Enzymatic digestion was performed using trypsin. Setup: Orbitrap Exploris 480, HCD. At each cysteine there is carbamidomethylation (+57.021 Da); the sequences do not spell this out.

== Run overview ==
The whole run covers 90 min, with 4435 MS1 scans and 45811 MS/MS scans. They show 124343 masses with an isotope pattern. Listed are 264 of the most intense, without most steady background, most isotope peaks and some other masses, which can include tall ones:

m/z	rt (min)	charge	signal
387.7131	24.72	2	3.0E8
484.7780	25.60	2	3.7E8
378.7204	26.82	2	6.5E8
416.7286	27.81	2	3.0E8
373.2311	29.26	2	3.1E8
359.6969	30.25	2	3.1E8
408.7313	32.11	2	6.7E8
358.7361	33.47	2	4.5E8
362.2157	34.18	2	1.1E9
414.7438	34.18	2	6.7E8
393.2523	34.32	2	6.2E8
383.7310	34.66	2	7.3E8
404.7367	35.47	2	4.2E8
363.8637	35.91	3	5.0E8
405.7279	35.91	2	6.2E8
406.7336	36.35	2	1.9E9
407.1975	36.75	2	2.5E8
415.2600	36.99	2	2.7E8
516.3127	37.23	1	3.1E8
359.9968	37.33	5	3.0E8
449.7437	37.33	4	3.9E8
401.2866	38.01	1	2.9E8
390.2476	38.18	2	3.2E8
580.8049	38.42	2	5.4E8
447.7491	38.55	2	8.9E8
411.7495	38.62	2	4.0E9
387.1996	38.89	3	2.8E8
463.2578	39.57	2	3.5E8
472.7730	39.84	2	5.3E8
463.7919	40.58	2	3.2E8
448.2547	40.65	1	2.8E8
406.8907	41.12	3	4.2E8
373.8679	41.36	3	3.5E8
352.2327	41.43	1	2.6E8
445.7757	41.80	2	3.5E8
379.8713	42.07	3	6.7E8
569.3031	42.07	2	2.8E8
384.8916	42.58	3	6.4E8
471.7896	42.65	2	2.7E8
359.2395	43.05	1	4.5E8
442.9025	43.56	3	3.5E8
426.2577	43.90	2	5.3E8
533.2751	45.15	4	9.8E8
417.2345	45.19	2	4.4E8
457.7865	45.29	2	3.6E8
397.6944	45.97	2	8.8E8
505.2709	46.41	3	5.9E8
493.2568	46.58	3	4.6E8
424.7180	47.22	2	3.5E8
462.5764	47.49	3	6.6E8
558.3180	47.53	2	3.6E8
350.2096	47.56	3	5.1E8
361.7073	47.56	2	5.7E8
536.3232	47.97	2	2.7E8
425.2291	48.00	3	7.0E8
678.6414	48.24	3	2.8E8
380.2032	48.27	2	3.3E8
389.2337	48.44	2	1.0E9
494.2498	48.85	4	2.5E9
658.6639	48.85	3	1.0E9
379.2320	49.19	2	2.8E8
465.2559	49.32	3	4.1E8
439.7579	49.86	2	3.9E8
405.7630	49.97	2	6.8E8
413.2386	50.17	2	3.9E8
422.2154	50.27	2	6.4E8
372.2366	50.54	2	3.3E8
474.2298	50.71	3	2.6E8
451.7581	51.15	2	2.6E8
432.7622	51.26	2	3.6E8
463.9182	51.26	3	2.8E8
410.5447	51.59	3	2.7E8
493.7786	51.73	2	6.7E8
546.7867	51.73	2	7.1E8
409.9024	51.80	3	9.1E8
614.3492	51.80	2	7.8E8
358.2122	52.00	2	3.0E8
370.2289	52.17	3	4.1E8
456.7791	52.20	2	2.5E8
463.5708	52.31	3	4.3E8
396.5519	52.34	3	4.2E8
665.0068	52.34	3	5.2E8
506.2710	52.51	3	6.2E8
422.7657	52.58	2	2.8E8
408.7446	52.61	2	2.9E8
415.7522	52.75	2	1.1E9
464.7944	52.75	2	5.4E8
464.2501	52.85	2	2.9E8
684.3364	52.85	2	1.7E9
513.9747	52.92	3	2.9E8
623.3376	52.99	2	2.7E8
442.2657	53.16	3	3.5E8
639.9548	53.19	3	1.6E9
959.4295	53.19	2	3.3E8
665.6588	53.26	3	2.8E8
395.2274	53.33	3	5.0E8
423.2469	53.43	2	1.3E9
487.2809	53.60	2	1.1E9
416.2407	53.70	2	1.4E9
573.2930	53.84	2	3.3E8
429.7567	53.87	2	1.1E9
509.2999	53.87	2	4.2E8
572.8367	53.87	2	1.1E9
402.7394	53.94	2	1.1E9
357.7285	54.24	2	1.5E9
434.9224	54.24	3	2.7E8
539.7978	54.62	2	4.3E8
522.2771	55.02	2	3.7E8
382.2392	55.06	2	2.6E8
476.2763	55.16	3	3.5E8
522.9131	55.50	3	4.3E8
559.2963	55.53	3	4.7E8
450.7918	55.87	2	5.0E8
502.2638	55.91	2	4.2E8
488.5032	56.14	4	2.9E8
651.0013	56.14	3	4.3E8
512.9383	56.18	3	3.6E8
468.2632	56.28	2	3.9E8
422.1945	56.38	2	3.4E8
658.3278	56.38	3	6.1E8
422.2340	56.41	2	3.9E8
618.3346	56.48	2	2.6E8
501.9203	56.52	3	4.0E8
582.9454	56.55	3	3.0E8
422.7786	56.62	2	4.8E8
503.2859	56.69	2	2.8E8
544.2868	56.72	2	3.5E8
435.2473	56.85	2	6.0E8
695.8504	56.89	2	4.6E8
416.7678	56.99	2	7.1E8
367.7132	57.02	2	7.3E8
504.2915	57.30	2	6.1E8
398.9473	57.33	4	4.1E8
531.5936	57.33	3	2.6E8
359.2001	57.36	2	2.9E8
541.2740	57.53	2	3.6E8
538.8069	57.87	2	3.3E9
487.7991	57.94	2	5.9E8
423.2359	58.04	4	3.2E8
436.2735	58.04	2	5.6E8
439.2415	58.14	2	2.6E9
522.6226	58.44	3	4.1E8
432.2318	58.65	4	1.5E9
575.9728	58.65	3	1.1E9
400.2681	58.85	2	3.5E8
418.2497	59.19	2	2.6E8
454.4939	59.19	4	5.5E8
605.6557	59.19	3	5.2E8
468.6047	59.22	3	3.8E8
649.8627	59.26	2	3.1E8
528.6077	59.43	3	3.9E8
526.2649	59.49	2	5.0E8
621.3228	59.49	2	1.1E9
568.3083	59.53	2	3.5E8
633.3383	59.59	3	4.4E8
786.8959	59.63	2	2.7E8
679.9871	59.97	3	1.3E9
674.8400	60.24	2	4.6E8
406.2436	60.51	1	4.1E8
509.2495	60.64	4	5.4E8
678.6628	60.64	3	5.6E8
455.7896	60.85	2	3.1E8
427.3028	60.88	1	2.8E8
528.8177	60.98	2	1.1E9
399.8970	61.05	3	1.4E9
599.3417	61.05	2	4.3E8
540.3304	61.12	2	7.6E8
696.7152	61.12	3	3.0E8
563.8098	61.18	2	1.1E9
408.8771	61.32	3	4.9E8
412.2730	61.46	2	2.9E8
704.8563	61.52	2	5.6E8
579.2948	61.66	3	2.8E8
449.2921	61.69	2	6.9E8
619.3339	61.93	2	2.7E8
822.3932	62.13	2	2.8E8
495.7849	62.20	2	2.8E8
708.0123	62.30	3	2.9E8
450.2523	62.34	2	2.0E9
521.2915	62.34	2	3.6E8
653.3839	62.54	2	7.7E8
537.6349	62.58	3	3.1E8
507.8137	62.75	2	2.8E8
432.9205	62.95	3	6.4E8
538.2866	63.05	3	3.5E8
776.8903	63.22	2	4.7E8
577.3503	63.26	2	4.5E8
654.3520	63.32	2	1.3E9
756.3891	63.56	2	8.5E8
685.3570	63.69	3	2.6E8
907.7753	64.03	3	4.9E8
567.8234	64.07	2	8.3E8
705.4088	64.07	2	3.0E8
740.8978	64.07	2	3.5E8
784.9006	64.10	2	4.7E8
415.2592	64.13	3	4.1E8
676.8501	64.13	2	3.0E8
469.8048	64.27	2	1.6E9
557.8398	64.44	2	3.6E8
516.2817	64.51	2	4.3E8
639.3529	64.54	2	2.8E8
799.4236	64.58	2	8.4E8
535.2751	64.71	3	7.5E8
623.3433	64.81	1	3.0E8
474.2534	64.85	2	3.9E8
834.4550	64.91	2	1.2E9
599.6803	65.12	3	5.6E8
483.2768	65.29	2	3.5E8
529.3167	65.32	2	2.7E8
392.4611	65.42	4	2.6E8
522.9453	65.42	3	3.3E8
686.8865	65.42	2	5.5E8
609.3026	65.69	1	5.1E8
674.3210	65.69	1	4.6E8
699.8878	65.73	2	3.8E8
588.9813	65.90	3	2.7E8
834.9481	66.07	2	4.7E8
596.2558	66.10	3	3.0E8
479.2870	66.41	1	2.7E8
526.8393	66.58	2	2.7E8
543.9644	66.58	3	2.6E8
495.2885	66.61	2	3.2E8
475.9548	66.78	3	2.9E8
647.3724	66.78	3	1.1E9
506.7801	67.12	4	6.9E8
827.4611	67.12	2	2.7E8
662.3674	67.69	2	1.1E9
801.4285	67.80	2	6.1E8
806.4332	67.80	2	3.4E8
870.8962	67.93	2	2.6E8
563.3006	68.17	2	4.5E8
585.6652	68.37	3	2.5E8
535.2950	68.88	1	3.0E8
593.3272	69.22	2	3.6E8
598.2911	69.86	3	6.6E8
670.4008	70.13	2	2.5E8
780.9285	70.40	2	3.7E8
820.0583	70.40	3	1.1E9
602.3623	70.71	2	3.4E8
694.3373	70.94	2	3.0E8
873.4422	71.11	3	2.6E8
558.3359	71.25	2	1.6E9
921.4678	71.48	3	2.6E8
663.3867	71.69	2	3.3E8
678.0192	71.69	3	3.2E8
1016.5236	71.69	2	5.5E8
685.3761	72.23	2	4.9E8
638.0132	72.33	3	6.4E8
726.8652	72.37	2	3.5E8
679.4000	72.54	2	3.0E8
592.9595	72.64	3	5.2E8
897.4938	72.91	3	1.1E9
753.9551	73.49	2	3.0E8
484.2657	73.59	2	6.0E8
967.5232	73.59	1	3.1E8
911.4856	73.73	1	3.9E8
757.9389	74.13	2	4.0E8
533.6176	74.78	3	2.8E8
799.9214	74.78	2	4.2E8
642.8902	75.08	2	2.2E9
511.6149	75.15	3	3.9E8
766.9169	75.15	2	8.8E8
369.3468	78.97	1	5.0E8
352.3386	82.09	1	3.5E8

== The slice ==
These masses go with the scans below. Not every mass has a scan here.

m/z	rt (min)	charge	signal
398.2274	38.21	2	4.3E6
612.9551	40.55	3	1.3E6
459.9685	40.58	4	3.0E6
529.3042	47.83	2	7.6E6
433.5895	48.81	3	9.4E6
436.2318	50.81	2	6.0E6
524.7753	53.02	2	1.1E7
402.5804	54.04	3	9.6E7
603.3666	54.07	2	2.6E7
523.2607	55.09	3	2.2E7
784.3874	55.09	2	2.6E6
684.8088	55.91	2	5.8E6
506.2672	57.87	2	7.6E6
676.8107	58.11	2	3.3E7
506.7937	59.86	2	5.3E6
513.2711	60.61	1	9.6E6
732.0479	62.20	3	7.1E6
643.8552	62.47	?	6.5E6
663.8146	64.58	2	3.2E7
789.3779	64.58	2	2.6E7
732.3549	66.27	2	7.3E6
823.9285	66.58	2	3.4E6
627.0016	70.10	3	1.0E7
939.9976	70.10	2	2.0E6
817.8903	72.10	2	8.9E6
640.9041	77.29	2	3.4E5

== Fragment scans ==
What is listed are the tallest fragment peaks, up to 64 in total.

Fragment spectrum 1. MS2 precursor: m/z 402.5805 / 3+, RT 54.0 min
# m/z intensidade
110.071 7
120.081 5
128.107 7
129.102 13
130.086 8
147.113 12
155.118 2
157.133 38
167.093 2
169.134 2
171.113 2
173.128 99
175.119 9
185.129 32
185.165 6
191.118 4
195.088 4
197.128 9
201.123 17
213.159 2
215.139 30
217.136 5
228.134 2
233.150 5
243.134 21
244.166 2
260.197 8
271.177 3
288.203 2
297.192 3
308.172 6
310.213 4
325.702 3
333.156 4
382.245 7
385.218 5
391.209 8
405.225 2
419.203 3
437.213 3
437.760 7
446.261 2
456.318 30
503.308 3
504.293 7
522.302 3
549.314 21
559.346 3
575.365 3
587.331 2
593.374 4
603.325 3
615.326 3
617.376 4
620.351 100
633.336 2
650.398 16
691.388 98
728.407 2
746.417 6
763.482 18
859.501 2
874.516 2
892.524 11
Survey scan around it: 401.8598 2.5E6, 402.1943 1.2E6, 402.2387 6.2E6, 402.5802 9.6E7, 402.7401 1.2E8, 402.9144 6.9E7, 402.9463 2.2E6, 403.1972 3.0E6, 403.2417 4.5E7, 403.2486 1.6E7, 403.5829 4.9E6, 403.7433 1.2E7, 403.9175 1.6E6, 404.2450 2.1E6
Top candidate: TVLEIGHPVIK
Match probability: 0.99
Annotation: imm(H) at 110.071, y1-H2O at 129.102, y1-NH3 at 130.086, y1 at 147.113, a2 at 173.128, b2 at 201.123, y2 at 260.197, y5 2+ at 297.192, internal-IGH at 308.172, internal-PVI at 310.213, y6 2+ at 325.702, y7 2+ at 382.245, internal-GHPV at 391.209, internal-IGHP at 405.225, internal-EIGH at 437.213, y8-H2O 2+ at 437.760, y4 at 456.318, y9 2+ at 503.308, y5 at 593.374, y6 at 650.398, y7 at 763.482, y8-H2O at 874.516, y8 at 892.524

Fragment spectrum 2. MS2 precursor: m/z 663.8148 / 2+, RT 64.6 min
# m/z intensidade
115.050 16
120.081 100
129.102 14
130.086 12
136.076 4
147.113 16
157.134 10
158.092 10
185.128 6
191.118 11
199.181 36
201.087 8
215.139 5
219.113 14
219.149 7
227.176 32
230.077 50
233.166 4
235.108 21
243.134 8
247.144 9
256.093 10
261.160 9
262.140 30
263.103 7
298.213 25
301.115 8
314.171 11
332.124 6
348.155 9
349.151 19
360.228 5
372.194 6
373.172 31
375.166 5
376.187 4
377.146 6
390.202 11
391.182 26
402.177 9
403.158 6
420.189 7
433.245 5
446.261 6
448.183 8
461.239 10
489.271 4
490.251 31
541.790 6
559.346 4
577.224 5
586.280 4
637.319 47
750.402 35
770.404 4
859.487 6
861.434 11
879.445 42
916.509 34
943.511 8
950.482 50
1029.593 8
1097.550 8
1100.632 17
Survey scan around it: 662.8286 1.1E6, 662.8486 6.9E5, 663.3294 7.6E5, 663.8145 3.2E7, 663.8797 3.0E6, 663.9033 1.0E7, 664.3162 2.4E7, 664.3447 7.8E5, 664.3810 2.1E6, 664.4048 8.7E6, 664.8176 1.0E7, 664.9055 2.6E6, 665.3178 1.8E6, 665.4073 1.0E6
Top candidate: GGDFAEIFVEDK
Match probability: 0.99
Annotation: b2 at 115.050, imm(F) at 120.081, y1-H2O at 129.102, y1-NH3 at 130.086, y1 at 147.113, internal-FA-CO at 191.118, internal-AE at 201.087, internal-EI-CO at 215.139, internal-FA at 219.113, internal-FV-CO at 219.149, b3 at 230.077, internal-IF-CO at 233.166, internal-DF-CO at 235.108, internal-EI at 243.134, internal-FV at 247.144, internal-IF at 261.160, y2 at 262.140, internal-DF at 263.103, internal-AEI at 314.171, internal-FAE at 348.155, a4 at 349.151, internal-IFV at 360.228, internal-EIF-H2O at 372.194, y3-H2O at 373.172, internal-FVE at 376.187, b4 at 377.146, internal-EIF at 390.202, y3 at 391.182, a5 at 420.189, b5 at 448.183, internal-FAEI at 461.239, internal-EIFV at 489.271, y4 at 490.251, b6 at 577.224, y5 at 637.319, y6 at 750.402, y7-H2O at 861.434, y7 at 879.445, y8 at 950.482, y9 at 1097.550
Apparently also in the isolation window: IIAIGGGSVIDIAK/2 at m/z 663.90, with b2 at 227.176, b3 at 298.213, y4 at 446.261, y5 at 559.346, y9 at 859.487, y10 at 916.509, y11 at 1029.593, y12 at 1100.632

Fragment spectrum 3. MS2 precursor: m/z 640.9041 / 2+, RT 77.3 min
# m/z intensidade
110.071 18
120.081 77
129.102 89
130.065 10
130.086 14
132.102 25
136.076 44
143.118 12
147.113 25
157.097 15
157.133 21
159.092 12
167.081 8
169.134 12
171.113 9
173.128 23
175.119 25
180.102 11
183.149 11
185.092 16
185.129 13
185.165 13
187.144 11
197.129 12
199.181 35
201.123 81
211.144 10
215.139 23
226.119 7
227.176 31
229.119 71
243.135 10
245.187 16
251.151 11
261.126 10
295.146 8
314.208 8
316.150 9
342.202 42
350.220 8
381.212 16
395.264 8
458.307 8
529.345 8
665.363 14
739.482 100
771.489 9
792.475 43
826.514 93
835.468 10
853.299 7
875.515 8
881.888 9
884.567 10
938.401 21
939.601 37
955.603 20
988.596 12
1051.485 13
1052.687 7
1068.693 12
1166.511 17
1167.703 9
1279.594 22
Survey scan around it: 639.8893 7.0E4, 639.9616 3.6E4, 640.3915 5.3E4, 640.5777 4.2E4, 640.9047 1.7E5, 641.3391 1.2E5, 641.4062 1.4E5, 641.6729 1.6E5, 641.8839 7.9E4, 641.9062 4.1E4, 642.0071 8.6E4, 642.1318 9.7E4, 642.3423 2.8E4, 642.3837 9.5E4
Top candidate: LDLLSPLAILGR
Match probability: 0.90
Annotation: y1 at 175.119, a2 at 201.123, b2 at 229.119, a3 at 314.208, b3 at 342.202, internal-PLAI at 395.264, y4 at 458.307, y5 at 529.345, y7 at 739.482, y8 at 826.514, y9 at 939.601, y10 at 1052.687, y11 at 1167.703
Apparently also in the isolation window: IHVIDSLGASLGYGLLALAANRLVK/4 at m/z 641.88, with y1 at 147.113, b2 at 251.151, b3 at 350.220, b6 at 665.363, b8 at 835.468, y8 at 884.567, y9 at 955.603, y10 at 1068.693

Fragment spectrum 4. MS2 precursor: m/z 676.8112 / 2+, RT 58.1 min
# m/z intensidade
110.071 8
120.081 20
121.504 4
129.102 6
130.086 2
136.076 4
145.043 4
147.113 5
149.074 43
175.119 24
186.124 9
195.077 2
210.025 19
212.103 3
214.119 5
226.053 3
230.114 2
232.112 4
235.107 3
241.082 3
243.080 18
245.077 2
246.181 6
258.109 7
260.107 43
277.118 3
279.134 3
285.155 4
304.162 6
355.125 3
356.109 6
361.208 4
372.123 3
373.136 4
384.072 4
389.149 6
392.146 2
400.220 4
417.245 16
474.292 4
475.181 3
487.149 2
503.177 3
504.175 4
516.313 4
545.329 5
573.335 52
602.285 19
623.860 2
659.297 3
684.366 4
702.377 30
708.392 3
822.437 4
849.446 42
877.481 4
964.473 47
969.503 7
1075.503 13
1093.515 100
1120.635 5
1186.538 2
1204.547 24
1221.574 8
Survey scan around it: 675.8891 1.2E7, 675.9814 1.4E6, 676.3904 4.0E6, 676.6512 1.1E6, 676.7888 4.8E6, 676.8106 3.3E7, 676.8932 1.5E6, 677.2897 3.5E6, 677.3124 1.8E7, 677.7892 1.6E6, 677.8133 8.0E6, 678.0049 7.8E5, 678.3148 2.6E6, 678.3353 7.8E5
Top candidate: MQEDFEGVLER
Match probability: 0.99
Annotation: imm(F) at 120.081, y1 at 175.119, internal-QE-CO at 230.114, a2 at 232.112, b2-NH3 at 243.080, internal-ED at 245.077, internal-QE at 258.109, b2 at 260.107, internal-FE at 277.118, y2 at 304.162, internal-QED-H2O at 355.125, b3-NH3 at 372.123, internal-QED at 373.136, b3 at 389.149, internal-EDF at 392.146, y3-NH3 at 400.220, y3 at 417.245, b4-NH3 at 487.149, b4 at 504.175, y4 at 516.313, y5 at 573.335, y10-H2O 2+ at 602.285, y6-H2O at 684.366, y6 at 702.377, y7 at 849.446, y8 at 964.473, y9-H2O at 1075.503, y9 at 1093.515, y10-NH3 at 1204.547, y10 at 1221.574

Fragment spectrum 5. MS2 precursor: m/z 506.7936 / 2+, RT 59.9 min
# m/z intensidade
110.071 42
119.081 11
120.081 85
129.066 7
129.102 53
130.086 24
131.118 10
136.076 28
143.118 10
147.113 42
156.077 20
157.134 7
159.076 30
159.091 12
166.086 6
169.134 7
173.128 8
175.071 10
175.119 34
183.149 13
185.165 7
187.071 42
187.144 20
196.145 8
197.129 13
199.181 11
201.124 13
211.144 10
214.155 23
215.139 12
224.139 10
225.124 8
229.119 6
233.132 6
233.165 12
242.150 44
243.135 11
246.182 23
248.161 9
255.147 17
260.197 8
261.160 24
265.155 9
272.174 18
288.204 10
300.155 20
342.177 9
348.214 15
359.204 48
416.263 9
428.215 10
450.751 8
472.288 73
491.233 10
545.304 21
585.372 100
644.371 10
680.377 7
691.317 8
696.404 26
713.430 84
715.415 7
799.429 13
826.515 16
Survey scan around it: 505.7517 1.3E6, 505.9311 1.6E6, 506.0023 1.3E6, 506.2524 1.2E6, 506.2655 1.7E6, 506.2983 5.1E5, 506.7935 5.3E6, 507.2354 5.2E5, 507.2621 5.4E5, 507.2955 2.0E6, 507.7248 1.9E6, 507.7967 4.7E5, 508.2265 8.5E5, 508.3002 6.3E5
Top candidate: DALQLISPR
Match probability: 0.99
Annotation: a2 at 159.076, internal-IS-CO at 173.128, y1 at 175.119, b2 at 187.071, internal-IS at 201.124, internal-LQ-CO at 214.155, internal-LQ at 242.150, y2-NH3 at 255.147, y2 at 272.174, b3 at 300.155, y3-NH3 at 342.177, y6-H2O 2+ at 348.214, y3 at 359.204, b4 at 428.215, y4 at 472.288, y5 at 585.372, y6-NH3 at 696.404, y6 at 713.430, y7 at 826.515

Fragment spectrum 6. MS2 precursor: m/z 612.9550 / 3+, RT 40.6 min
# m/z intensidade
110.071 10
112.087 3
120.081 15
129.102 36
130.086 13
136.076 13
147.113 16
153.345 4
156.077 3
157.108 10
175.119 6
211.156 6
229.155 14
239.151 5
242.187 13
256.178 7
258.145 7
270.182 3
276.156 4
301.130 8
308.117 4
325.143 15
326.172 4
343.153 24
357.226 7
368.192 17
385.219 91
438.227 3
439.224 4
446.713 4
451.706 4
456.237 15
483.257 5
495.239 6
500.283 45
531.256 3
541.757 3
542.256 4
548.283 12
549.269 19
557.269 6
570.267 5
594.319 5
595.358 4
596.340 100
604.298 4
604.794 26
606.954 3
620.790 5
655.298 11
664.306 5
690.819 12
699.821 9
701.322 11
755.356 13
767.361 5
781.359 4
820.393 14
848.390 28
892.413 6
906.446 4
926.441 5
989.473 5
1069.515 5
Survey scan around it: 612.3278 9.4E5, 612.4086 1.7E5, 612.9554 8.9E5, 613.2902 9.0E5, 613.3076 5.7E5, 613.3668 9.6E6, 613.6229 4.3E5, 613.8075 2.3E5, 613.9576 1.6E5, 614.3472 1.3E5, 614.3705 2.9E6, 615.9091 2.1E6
Top candidate: VGREDGSFPHGTSAYEK
Match probability: 0.98
Annotation: imm(H) at 110.071, imm(R-NH3) at 112.087, imm(F) at 120.081, a2 at 129.102, y1-NH3 at 130.086, imm(Y) at 136.076, y1 at 147.113, y2-H2O at 258.145, y2 at 276.156, y3 at 439.224, y8 2+ at 446.713, y9 2+ at 495.239, b10 2+ at 541.757, b10 2+ 13C at 542.256, b5 at 557.269, b11 2+ at 570.267, precursor-H2O 3+ at 606.954, b12 2+ at 620.790, b13-H2O 2+ at 655.298, b13 2+ at 664.306, b14-H2O 2+ at 690.819, b14 2+ at 699.821, b7 at 701.322, y7 at 755.356, b15 2+ at 781.359, a8 at 820.393, b8 at 848.390, y8 at 892.413, y9 at 989.473

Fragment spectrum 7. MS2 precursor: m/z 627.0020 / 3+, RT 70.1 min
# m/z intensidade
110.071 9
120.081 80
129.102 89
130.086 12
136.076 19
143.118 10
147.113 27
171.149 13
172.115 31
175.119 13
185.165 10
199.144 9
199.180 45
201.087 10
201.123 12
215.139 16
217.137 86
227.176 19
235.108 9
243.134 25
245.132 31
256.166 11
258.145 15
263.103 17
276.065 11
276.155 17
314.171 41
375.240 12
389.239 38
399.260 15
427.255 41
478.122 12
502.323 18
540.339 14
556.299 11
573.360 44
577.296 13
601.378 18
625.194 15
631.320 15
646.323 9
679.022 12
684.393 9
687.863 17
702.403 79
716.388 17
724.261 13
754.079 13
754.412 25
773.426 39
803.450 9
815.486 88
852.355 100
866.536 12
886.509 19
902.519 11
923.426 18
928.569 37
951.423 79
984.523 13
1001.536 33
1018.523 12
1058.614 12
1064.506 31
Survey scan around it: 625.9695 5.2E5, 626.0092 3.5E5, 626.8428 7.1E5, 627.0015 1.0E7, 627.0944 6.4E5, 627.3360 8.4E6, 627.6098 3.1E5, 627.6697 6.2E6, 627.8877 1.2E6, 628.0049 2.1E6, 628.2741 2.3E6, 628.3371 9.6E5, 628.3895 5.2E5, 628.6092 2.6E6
Top candidate: KVFSDCDVIIEAIIEK
Match probability: 0.99
Annotation: imm(F) at 120.081, y1-H2O at 129.102, y1-NH3 at 130.086, y1 at 147.113, internal-II-CO at 199.180, internal-EA at 201.087, internal-IE-CO at 215.139, internal-II at 227.176, internal-FS at 235.108, internal-IE at 243.134, y2-H2O at 258.145, internal-DC at 276.065, y2 at 276.155, internal-IEA at 314.171, b3 at 375.240, y3 at 389.239, internal-IIEA at 427.255, internal-SDCD at 478.122, y4 at 502.323, y5 at 573.360, b5 at 577.296, y6-H2O at 684.393, y6 at 702.403, y7 at 815.486, b7 at 852.355, a8 at 923.426, y8 at 928.569, b8 at 951.423, b9 at 1064.506

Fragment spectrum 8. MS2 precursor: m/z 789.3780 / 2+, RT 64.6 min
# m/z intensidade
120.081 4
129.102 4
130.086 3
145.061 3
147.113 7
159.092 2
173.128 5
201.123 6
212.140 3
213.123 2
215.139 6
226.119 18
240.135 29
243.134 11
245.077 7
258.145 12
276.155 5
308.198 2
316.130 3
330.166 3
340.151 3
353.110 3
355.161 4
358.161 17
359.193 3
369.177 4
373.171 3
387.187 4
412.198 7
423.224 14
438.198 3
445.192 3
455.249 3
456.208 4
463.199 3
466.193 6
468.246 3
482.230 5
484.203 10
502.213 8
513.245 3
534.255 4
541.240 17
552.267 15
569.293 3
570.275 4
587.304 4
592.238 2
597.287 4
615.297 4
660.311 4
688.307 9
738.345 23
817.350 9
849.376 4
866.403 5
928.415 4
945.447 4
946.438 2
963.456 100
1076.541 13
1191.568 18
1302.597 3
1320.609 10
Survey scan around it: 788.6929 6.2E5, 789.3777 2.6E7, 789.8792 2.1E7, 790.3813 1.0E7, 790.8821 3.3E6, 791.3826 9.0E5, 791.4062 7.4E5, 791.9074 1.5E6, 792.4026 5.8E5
Top candidate: GSLEDLPQWEFEK
Match probability: 0.99
Annotation: imm(F) at 120.081, y1-H2O at 129.102, y1-NH3 at 130.086, b2 at 145.061, y1 at 147.113, imm(W) at 159.092, internal-SL-CO at 173.128, internal-SL at 201.123, internal-LE-CO at 215.139, internal-PQ at 226.119, b3-H2O at 240.135, internal-LE at 243.134, internal-ED at 245.077, b3 at 258.145, y2 at 276.155, internal-WE at 316.130, internal-SLE at 330.166, internal-LED-H2O at 340.151, internal-LED at 358.161, a4 at 359.193, b4-H2O at 369.177, b4 at 387.187, internal-PQW at 412.198, y3 at 423.224, internal-SLED at 445.192, internal-WEF at 463.199, y7 2+ at 482.230, b5-H2O at 484.203, b5 at 502.213, y4-H2O at 534.255, internal-PQWE at 541.240, y4 at 552.267, a6 at 587.304, internal-WEFE at 592.238, b6-H2O at 597.287, b6 at 615.297, internal-PQWEF at 688.307, y5 at 738.345, internal-PQWEFE at 817.350, y6-NH3 at 849.376, y6 at 866.403, y7-H2O at 945.447, y7-NH3 at 946.438, y7 at 963.456, y8 at 1076.541, y9 at 1191.568, b11 at 1302.597, y10 at 1320.609

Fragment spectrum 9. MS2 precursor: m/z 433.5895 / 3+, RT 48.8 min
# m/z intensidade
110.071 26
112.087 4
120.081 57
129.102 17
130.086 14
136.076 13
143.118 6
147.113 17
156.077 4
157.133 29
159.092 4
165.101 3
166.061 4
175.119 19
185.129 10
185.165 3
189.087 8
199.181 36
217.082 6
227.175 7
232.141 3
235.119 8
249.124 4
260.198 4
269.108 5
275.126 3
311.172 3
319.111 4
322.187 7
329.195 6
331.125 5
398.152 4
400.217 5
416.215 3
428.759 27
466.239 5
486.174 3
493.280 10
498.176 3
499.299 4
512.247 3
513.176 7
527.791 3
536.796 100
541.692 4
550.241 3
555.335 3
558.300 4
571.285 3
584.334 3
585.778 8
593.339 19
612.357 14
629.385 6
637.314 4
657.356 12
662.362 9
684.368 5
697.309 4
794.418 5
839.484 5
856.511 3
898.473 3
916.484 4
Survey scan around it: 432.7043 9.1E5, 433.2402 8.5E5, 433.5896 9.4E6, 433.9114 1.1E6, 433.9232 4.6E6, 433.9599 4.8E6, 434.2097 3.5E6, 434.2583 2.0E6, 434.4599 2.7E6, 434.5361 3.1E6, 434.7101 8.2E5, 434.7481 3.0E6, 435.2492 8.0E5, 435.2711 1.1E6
Top candidate: IISEGGIGAGLRR
Match probability: 0.99
Annotation: imm(R-NH3) at 112.087, y1 at 175.119, internal-SE-CO at 189.087, a2 at 199.181, internal-SE at 217.082, b2 at 227.175, internal-SEGG at 331.125, y9 2+ at 428.759, y10 2+ at 493.280, y11-H2O 2+ at 527.791, y11 2+ at 536.796, y5-NH3 at 555.335, y12-H2O 2+ at 584.334, y12 2+ at 593.339, y6-NH3 at 612.357, y6 at 629.385, y9-NH3 at 839.484, y9 at 856.511

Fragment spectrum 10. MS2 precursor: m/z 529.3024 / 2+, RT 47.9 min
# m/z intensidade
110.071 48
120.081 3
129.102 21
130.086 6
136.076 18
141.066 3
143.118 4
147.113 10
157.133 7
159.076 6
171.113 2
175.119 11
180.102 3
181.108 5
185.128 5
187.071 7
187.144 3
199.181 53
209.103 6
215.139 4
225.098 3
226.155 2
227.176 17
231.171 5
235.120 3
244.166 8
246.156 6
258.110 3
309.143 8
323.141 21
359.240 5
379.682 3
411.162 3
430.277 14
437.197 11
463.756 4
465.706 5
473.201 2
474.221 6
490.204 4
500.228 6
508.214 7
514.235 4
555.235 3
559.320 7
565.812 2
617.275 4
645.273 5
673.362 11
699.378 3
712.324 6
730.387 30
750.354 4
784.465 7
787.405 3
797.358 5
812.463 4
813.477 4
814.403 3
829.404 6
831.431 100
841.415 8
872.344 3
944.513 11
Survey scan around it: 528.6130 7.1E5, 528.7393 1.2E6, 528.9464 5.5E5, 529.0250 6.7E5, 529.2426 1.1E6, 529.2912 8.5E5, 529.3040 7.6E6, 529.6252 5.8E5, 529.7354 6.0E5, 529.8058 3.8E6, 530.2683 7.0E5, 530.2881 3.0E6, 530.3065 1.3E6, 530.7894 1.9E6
Top candidate: LLTGNEAIAR
Match probability: 0.99
Annotation: internal-TG-H2O at 141.066, internal-AI-CO at 157.133, internal-TG at 159.076, y1 at 175.119, internal-AI at 185.128, internal-LT-CO at 187.144, a2 at 199.181, internal-LT at 215.139, b2 at 227.176, y2 at 246.156, y3 at 359.240, y4 at 430.277, y9-H2O 2+ at 463.756, y5 at 559.320, y6 at 673.362, y7 at 730.387, y8-NH3 at 814.403, y8 at 831.431, y9 at 944.513

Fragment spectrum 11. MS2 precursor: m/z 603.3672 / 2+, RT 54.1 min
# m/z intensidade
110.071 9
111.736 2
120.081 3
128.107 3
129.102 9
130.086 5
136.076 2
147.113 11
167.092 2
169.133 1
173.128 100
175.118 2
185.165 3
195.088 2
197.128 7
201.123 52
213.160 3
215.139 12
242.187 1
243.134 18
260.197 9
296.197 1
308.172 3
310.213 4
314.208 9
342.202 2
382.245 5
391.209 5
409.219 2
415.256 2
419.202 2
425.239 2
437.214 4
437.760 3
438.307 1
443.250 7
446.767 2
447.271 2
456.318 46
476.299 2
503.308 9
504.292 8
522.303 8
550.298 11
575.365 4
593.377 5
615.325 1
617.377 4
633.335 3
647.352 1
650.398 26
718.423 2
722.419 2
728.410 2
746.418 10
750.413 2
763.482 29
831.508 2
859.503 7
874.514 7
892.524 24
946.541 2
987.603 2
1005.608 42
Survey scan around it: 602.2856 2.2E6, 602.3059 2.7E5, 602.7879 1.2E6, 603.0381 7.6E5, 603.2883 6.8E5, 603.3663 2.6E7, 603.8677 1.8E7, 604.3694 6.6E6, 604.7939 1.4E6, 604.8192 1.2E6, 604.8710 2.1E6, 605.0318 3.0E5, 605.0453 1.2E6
Same neutral mass as scan 1, at another charge and at about the same time. The peaks in common include scan 1's y2, y4, y5, y6, y7, y7 2+, y8 and y9 2+.
Top candidate: TVLEIGHPVIK
Match probability: 0.99
Annotation: imm(H) at 110.071, y1-H2O at 129.102, y1-NH3 at 130.086, y1 at 147.113, internal-GH-CO at 167.092, internal-PV-CO at 169.133, a2 at 173.128, internal-VL-CO at 185.165, internal-GH at 195.088, internal-PV at 197.128, b2 at 201.123, internal-VL at 213.160, internal-LE-CO at 215.139, y2-H2O at 242.187, internal-LE at 243.134, y2 at 260.197, b3-H2O at 296.197, internal-IGH at 308.172, internal-PVI at 310.213, b3 at 314.208, internal-VLE at 342.202, y7 2+ at 382.245, internal-GHPV at 391.209, a4 at 415.256, b4-H2O at 425.239, internal-EIGH at 437.214, y8-H2O 2+ at 437.760, y4-H2O at 438.307, b4 at 443.250, y8 2+ at 446.767, internal-HPVI at 447.271, y4 at 456.318, y9 2+ at 503.308, y5 at 593.377, y6 at 650.398, a7 at 722.419, b7 at 750.413, y7 at 763.482, y8-H2O at 874.514, y8 at 892.524, b9 at 946.541, y9-H2O at 987.603, y9 at 1005.608

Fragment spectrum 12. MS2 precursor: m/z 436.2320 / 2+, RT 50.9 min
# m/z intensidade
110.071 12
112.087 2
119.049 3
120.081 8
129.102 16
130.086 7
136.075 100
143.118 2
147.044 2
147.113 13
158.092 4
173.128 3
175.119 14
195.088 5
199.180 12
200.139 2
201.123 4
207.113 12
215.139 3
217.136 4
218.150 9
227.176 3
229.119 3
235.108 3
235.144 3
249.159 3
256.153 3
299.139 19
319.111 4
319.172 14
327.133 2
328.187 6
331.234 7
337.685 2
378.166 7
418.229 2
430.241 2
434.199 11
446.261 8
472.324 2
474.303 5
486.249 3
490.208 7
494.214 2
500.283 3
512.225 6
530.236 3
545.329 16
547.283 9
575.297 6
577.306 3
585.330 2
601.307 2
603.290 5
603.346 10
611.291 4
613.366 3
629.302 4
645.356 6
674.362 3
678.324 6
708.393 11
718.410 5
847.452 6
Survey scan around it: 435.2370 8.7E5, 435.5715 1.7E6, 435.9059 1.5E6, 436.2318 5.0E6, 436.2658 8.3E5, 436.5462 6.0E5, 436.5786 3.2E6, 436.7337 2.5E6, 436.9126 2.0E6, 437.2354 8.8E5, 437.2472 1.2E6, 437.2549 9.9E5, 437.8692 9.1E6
Top candidate: YYVDLAK
Match probability: 0.99
Annotation: y1-H2O at 129.102, y1-NH3 at 130.086, imm(Y) at 136.075, y1 at 147.113, y2-H2O at 200.139, y2-NH3 at 201.123, y2 at 218.150, internal-DL at 229.119, a2 at 299.139, b2 at 327.133, internal-VDL at 328.187, y3 at 331.234, internal-YVD at 378.166, y4 at 446.261, y5 at 545.329, y6 at 708.393
Apparently also in the isolation window: HGFTSVMIDGSR/3 at m/z 436.21, with y1 at 175.119, b2 at 195.088, y3 at 319.172, y4 at 434.199, b5 at 530.236, y5 at 547.283, b6 at 629.302, y6 at 678.324

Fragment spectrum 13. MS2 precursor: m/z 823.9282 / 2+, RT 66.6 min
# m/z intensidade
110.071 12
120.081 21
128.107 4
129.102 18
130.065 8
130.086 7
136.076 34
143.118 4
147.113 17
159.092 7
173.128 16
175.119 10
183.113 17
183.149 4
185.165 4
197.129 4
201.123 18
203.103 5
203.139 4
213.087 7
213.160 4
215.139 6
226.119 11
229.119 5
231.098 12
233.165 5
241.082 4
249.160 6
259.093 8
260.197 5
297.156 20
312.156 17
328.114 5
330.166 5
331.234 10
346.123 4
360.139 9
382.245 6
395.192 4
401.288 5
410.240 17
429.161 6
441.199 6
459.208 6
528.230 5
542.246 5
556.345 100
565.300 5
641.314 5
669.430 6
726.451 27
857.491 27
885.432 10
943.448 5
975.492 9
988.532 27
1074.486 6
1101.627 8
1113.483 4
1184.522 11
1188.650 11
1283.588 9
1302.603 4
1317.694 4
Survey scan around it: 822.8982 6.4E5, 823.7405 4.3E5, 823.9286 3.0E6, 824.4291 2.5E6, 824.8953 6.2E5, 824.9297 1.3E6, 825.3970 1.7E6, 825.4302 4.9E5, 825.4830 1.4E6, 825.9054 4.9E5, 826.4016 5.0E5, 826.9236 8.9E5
Top candidate: VTEESLMMGIPQAIK
Match probability: 0.99
Annotation: y1-H2O at 129.102, y1-NH3 at 130.086, y1 at 147.113, a2 at 173.128, b2-H2O at 183.113, b2 at 201.123, internal-TE-CO at 203.103, internal-TE-H2O at 213.087, internal-PQ at 226.119, internal-TE at 231.098, internal-EE-H2O at 241.082, internal-EE at 259.093, y2 at 260.197, internal-PQA at 297.156, b3-H2O at 312.156, internal-EES-H2O at 328.114, b3 at 330.166, y3 at 331.234, internal-EES at 346.123, internal-TEE at 360.139, internal-IPQA at 410.240, b4-H2O at 441.199, b4 at 459.208, b5-H2O at 528.230, y5 at 556.345, b6-H2O at 641.314, y6 at 669.430, y7 at 726.451, y8 at 857.491, y9 at 988.532, y11 at 1188.650, y12 at 1317.694

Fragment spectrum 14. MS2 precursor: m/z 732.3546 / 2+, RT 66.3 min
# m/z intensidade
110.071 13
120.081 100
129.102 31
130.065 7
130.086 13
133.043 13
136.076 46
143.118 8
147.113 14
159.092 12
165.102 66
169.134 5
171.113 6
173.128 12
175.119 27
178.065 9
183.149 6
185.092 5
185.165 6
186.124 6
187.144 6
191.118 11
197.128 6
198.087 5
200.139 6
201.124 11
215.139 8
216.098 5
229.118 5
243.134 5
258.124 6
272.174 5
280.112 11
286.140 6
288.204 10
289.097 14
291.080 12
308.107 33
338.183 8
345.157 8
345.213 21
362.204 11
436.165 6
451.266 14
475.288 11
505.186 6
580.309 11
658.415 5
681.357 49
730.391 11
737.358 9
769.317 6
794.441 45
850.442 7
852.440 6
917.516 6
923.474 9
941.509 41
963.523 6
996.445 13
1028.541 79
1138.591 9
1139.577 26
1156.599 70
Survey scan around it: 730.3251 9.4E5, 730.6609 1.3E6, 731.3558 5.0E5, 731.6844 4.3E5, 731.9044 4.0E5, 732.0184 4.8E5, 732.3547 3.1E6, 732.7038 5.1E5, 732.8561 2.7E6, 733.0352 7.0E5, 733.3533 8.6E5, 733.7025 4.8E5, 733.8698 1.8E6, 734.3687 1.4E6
Top candidate: FCQSFITELYR
Match probability: 0.99
Annotation: imm(F) at 120.081, imm(C(cam)) at 133.043, imm(Y) at 136.076, y1 at 175.119, internal-IT-CO at 187.144, internal-IT-H2O at 197.128, internal-QS-H2O at 198.087, internal-IT at 215.139, internal-QS at 216.098, internal-EL at 243.134, a2 at 280.112, internal-CQ at 289.097, b2 at 308.107, y2 at 338.183, b3 at 436.165, y3 at 451.266, b4-H2O at 505.186, y4 at 580.309, y5 at 681.357, y6 at 794.441, y7 at 941.509, y8 at 1028.541, y9-H2O at 1138.591, y9-NH3 at 1139.577, y9 at 1156.599

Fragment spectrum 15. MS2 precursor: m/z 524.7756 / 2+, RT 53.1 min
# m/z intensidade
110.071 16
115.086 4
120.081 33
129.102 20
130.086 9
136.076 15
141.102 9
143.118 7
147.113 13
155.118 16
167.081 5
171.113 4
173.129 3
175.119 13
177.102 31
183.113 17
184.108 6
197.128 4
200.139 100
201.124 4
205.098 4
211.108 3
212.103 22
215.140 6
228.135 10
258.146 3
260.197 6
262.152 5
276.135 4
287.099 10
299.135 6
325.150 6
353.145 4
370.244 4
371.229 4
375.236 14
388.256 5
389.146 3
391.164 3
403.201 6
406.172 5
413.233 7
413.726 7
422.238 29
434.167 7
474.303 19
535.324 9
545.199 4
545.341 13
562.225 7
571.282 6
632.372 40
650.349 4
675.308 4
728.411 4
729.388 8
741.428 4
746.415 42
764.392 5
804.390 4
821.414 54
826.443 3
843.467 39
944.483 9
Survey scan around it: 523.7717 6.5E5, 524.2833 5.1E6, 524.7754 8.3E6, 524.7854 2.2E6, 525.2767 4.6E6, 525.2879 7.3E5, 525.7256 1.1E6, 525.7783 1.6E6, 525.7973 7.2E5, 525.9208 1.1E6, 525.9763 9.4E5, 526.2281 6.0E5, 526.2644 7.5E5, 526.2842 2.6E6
Top candidate: NIGNDFQIK
Match probability: 0.99
Annotation: imm(F) at 120.081, y1-H2O at 129.102, y1-NH3 at 130.086, y1 at 147.113, a2 at 200.139, b2-NH3 at 211.108, b2 at 228.135, y2 at 260.197, internal-GND at 287.099, y3-H2O at 370.244, y3-NH3 at 371.229, y3 at 388.256, internal-DFQ at 391.164, internal-GNDF at 434.167, y4 at 535.324, y5 at 650.349, y6 at 764.392, y7-NH3 at 804.390, y7 at 821.414

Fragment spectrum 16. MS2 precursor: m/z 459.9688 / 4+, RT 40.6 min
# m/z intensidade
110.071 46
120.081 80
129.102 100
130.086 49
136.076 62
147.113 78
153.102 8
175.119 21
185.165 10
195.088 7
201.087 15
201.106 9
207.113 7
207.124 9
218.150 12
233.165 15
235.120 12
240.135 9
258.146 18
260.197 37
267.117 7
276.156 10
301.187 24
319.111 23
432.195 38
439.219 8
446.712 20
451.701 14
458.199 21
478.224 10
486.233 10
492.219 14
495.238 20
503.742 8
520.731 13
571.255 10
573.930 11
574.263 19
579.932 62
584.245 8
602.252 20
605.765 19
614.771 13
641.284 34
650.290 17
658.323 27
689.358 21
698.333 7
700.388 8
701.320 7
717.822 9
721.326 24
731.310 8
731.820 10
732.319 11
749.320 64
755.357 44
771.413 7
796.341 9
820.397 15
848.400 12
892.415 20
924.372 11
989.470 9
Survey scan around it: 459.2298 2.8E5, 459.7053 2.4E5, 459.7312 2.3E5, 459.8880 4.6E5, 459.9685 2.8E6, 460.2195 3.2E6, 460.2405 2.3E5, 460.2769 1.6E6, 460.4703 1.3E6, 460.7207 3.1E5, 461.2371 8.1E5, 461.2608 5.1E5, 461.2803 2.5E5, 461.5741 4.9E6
The same neutral mass as scan 6, at another charge and at about the same time. Shared peaks include scan 6's y1, y2, y3, y7, y8, y8 2+, y9 and y9 2+.
Top candidate: VGREDGSFPHGTSAYEK
Match probability: 0.99
Annotation: imm(H) at 110.071, imm(F) at 120.081, a2 at 129.102, y1-NH3 at 130.086, imm(Y) at 136.076, y1 at 147.113, internal-HG at 195.088, internal-PH-CO at 207.124, internal-PH at 235.120, y2-H2O at 258.146, y2 at 276.156, y3 at 439.219, y8 2+ at 446.712, internal-GRED at 458.199, y9-H2O 2+ at 486.233, y9 2+ at 495.238, y16 3+ at 579.932, y6 at 698.333, b7 at 701.320, y7 at 755.357, y8 at 892.415, y9 at 989.470

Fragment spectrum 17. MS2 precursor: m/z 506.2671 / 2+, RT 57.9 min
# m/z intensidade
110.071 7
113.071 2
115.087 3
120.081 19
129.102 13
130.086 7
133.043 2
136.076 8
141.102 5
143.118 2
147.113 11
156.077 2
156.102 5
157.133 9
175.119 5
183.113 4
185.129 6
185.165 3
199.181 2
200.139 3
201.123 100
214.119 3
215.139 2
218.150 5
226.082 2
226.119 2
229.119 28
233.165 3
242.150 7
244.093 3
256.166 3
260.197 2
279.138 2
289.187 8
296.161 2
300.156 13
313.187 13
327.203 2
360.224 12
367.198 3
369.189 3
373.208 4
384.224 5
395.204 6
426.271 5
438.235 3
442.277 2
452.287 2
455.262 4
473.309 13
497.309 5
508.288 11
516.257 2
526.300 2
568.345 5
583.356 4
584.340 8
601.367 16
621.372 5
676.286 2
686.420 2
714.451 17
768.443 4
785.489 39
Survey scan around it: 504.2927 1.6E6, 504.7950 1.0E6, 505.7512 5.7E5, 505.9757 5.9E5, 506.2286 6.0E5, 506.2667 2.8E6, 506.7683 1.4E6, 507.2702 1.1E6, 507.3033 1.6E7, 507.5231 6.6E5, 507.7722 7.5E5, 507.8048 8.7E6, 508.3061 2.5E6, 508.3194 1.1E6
Top candidate: ENFIIGYR
Match probability: 0.80
Annotation: imm(F) at 120.081, imm(Y) at 136.076, y1 at 175.119, b2-H2O at 226.082, b2 at 244.093, y3 at 395.204, y4 at 508.288, y5 at 621.372, y6 at 768.443

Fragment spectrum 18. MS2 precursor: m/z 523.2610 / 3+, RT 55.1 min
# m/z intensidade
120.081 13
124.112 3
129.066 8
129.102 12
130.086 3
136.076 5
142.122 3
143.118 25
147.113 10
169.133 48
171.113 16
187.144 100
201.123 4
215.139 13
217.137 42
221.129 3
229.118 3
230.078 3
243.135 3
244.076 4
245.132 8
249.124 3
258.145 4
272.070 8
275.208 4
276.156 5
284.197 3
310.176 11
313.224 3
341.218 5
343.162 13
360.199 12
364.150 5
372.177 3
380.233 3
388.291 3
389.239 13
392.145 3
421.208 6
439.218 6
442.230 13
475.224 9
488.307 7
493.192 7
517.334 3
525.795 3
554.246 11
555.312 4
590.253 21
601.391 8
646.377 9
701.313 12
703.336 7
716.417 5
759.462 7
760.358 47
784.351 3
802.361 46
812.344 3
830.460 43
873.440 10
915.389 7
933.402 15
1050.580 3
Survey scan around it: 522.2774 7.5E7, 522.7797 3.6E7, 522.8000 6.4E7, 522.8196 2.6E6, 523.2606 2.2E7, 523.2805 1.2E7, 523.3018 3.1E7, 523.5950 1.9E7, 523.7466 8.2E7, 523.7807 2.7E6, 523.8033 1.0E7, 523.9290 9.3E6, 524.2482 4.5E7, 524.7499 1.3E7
Top candidate: ECVESGFIEEIKK
Match probability: 0.90
Annotation: imm(F) at 120.081, y1-H2O at 129.102, y1-NH3 at 130.086, y1 at 147.113, b2-H2O at 272.070, y2 at 275.208, y6 2+ at 380.233, y3 at 388.291, y4 at 517.334, y9 2+ at 525.795, y5 at 646.377, y6 at 759.462, y9 at 1050.580
Apparently also in the isolation window: GLLGIDDQGR/2 at m/z 522.28, with b2 at 171.113, b3 at 284.197, b4 at 341.218, y3 at 360.199, y4 at 475.224, y5 at 590.253, y6 at 703.336, y7 at 760.358, y8 at 873.440

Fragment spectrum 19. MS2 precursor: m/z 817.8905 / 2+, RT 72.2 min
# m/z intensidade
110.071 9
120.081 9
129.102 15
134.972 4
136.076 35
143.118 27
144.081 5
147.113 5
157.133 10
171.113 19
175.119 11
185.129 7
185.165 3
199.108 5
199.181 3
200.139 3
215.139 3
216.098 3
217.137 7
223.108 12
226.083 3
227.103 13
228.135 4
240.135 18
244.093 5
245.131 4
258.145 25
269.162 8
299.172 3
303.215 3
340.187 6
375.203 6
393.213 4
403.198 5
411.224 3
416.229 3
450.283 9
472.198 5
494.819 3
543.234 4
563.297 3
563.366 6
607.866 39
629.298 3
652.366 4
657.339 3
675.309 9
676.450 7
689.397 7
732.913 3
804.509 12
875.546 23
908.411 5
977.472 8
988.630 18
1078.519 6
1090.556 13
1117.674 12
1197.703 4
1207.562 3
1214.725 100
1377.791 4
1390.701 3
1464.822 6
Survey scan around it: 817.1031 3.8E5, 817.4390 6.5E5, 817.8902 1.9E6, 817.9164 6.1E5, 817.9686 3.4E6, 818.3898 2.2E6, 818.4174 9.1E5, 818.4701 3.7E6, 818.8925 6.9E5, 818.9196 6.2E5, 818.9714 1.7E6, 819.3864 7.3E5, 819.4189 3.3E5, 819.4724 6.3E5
Top candidate: ALNEEGIDTEFFHL
Match probability: 0.90
Annotation: imm(H) at 110.071, imm(F) at 120.081, a2 at 157.133, b2 at 185.129, y2 at 269.162, b3 at 299.172, y3 at 416.229, y4 at 563.297, y7 at 908.411, y9 at 1078.519, y10 at 1207.562

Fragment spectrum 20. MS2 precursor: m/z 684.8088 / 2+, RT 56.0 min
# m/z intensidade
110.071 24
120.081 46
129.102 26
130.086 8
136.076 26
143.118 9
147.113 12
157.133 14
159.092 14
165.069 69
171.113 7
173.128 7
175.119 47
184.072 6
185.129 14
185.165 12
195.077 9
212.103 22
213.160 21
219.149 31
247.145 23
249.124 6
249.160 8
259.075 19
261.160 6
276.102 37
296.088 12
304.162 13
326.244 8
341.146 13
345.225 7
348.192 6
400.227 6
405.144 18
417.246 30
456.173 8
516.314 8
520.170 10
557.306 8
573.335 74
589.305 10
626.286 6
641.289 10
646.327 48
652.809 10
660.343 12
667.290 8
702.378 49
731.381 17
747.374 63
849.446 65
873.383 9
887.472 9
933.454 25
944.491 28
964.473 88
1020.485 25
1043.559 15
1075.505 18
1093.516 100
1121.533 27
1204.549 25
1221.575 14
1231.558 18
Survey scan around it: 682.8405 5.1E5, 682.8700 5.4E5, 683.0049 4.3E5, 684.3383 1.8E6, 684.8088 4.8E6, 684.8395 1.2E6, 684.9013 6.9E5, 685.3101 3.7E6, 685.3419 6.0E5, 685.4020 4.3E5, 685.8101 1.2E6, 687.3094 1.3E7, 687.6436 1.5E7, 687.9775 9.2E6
Compared with scan 4, the neutral mass is about 16.00 Da heavier. The peaks in common include that scan's y3, y4, y5, y6, y7, y8, y9 and y10. Shifted by that mass: scan 4's b2 to 276.102, b3 to 405.144, b4 to 520.170.
Top candidate: M[+15.9949]QEDFEGVLER
Match probability: 0.99
Annotation: imm(F) at 120.081, y1 at 175.119, b2-CH4SO at 212.103, b2-NH3 at 259.075, b2 at 276.102, y2 at 304.162, b3-CH4SO at 341.146, b3 at 405.144, y3 at 417.246, b4-CH4SO at 456.173, y4 at 516.314, b4 at 520.170, y5 at 573.335, precursor-CH4SO 2+ at 652.809, y6 at 702.378, y7 at 849.446, y8 at 964.473, y9-H2O at 1075.505, y9 at 1093.516, y10-NH3 at 1204.549, y10 at 1221.575
Apparently also in the isolation window: VLIVGGVAGGASAAAR/2 at m/z 684.90, with b2 at 213.160, b3 at 326.244, y8 at 660.343, y9 at 731.381, y11 at 887.472, y12 at 944.491, y13 at 1043.559

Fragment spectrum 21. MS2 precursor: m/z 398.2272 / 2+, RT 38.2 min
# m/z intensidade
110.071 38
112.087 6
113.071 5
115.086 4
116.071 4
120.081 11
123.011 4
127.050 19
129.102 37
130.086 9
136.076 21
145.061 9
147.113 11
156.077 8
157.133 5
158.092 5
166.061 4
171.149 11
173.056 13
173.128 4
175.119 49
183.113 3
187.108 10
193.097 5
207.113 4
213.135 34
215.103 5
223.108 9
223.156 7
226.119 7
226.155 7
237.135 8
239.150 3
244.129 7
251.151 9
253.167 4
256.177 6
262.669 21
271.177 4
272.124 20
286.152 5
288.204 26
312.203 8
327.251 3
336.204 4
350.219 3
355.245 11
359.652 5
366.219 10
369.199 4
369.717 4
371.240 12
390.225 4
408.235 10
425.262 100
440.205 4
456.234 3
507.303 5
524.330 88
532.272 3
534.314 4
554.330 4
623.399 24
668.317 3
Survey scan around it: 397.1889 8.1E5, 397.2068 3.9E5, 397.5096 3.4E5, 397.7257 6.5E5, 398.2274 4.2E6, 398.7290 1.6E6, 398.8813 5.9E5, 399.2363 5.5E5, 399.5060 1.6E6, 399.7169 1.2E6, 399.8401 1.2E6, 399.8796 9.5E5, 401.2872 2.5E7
Top candidate: GDVVHIR
Match probability: 0.95
Annotation: imm(H) at 110.071, imm(R-NH3) at 112.087, a2 at 145.061, y1-NH3 at 158.092, b2 at 173.056, y1 at 175.119, internal-DV-CO at 187.108, internal-DV at 215.103, internal-HI-CO at 223.156, internal-VH at 237.135, a3 at 244.129, internal-HI at 251.151, y4 2+ at 262.669, y2-NH3 at 271.177, b3 at 272.124, y2 at 288.204, y5 2+ at 312.203, internal-VVH at 336.204, internal-VHI at 350.219, y6 2+ at 369.717, y3-NH3 at 408.235, y3 at 425.262, y4-NH3 at 507.303, y4 at 524.330, y5 at 623.399

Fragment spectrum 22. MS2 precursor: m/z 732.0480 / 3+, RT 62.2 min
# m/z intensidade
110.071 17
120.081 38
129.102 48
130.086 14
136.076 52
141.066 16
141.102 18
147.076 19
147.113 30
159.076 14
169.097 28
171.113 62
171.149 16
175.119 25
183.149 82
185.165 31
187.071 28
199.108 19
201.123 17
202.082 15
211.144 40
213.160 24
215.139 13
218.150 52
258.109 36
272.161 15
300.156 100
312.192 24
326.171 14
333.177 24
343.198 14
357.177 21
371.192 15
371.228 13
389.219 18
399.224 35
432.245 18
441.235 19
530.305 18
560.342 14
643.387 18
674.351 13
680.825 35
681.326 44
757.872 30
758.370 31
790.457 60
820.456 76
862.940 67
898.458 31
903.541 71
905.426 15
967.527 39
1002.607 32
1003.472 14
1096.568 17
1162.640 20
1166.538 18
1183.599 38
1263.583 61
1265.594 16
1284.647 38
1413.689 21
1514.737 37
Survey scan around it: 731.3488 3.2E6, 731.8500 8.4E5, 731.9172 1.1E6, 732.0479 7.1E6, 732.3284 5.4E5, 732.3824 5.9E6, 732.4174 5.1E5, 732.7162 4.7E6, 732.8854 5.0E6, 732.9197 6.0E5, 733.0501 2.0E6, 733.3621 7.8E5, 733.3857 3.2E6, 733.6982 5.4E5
Top candidate: ADIVAPITETSEFPYKVDAK
Match probability: 0.99
Annotation: imm(F) at 120.081, y1-H2O at 129.102, y1-NH3 at 130.086, imm(Y) at 136.076, internal-AP-CO at 141.102, y1 at 147.113, a2 at 159.076, internal-AP at 169.097, internal-VA at 171.113, internal-PI-CO at 183.149, internal-IV-CO at 185.165, b2 at 187.071, y2-NH3 at 201.123, internal-PI at 211.144, internal-IV at 213.160, internal-IT at 215.139, y2 at 218.150, a3 at 272.161, b3 at 300.156, internal-PIT at 312.192, y3 at 333.177, internal-KVD at 343.198, a4 at 371.228, internal-PYK at 389.219, b4 at 399.224, y4 at 432.245, internal-PITE at 441.235, y5 at 560.342, internal-PYKVDA at 674.351, y13 2+ at 757.872, y13 2+ 13C at 758.370, y7 at 820.456, y15 2+ at 862.940, y16 2+ at 898.458, y8 at 967.527, y9 at 1096.568, y10 at 1183.599, y11 at 1284.647, y12 at 1413.689, y13 at 1514.737

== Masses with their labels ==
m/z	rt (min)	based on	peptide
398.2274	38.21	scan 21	GDVVHIR
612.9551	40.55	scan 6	VGREDGSFPHGTSAYEK
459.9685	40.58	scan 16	VGREDGSFPHGTSAYEK
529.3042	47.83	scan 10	LLTGNEAIAR
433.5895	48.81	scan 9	IISEGGIGAGLRR
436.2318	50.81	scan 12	YYVDLAK
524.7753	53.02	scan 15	NIGNDFQIK
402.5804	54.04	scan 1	TVLEIGHPVIK
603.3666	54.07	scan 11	TVLEIGHPVIK
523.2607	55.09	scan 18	ECVESGFIEEIKK
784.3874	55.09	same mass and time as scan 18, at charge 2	ECVESGFIEEIKK
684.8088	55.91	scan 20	M[+15.9949]QEDFEGVLER
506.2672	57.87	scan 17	ENFIIGYR (uncertain)
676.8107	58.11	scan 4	MQEDFEGVLER
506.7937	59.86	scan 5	DALQLISPR
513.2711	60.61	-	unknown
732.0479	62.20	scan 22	ADIVAPITETSEFPYKVDAK
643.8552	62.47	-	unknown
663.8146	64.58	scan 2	GGDFAEIFVEDK
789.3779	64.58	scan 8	GSLEDLPQWEFEK
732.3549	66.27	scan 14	FCQSFITELYR
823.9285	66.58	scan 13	VTEESLMMGIPQAIK
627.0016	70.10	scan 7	KVFSDCDVIIEAIIEK
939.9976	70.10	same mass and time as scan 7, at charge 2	KVFSDCDVIIEAIIEK
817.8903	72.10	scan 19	ALNEEGIDTEFFHL
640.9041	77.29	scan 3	LDLLSPLAILGR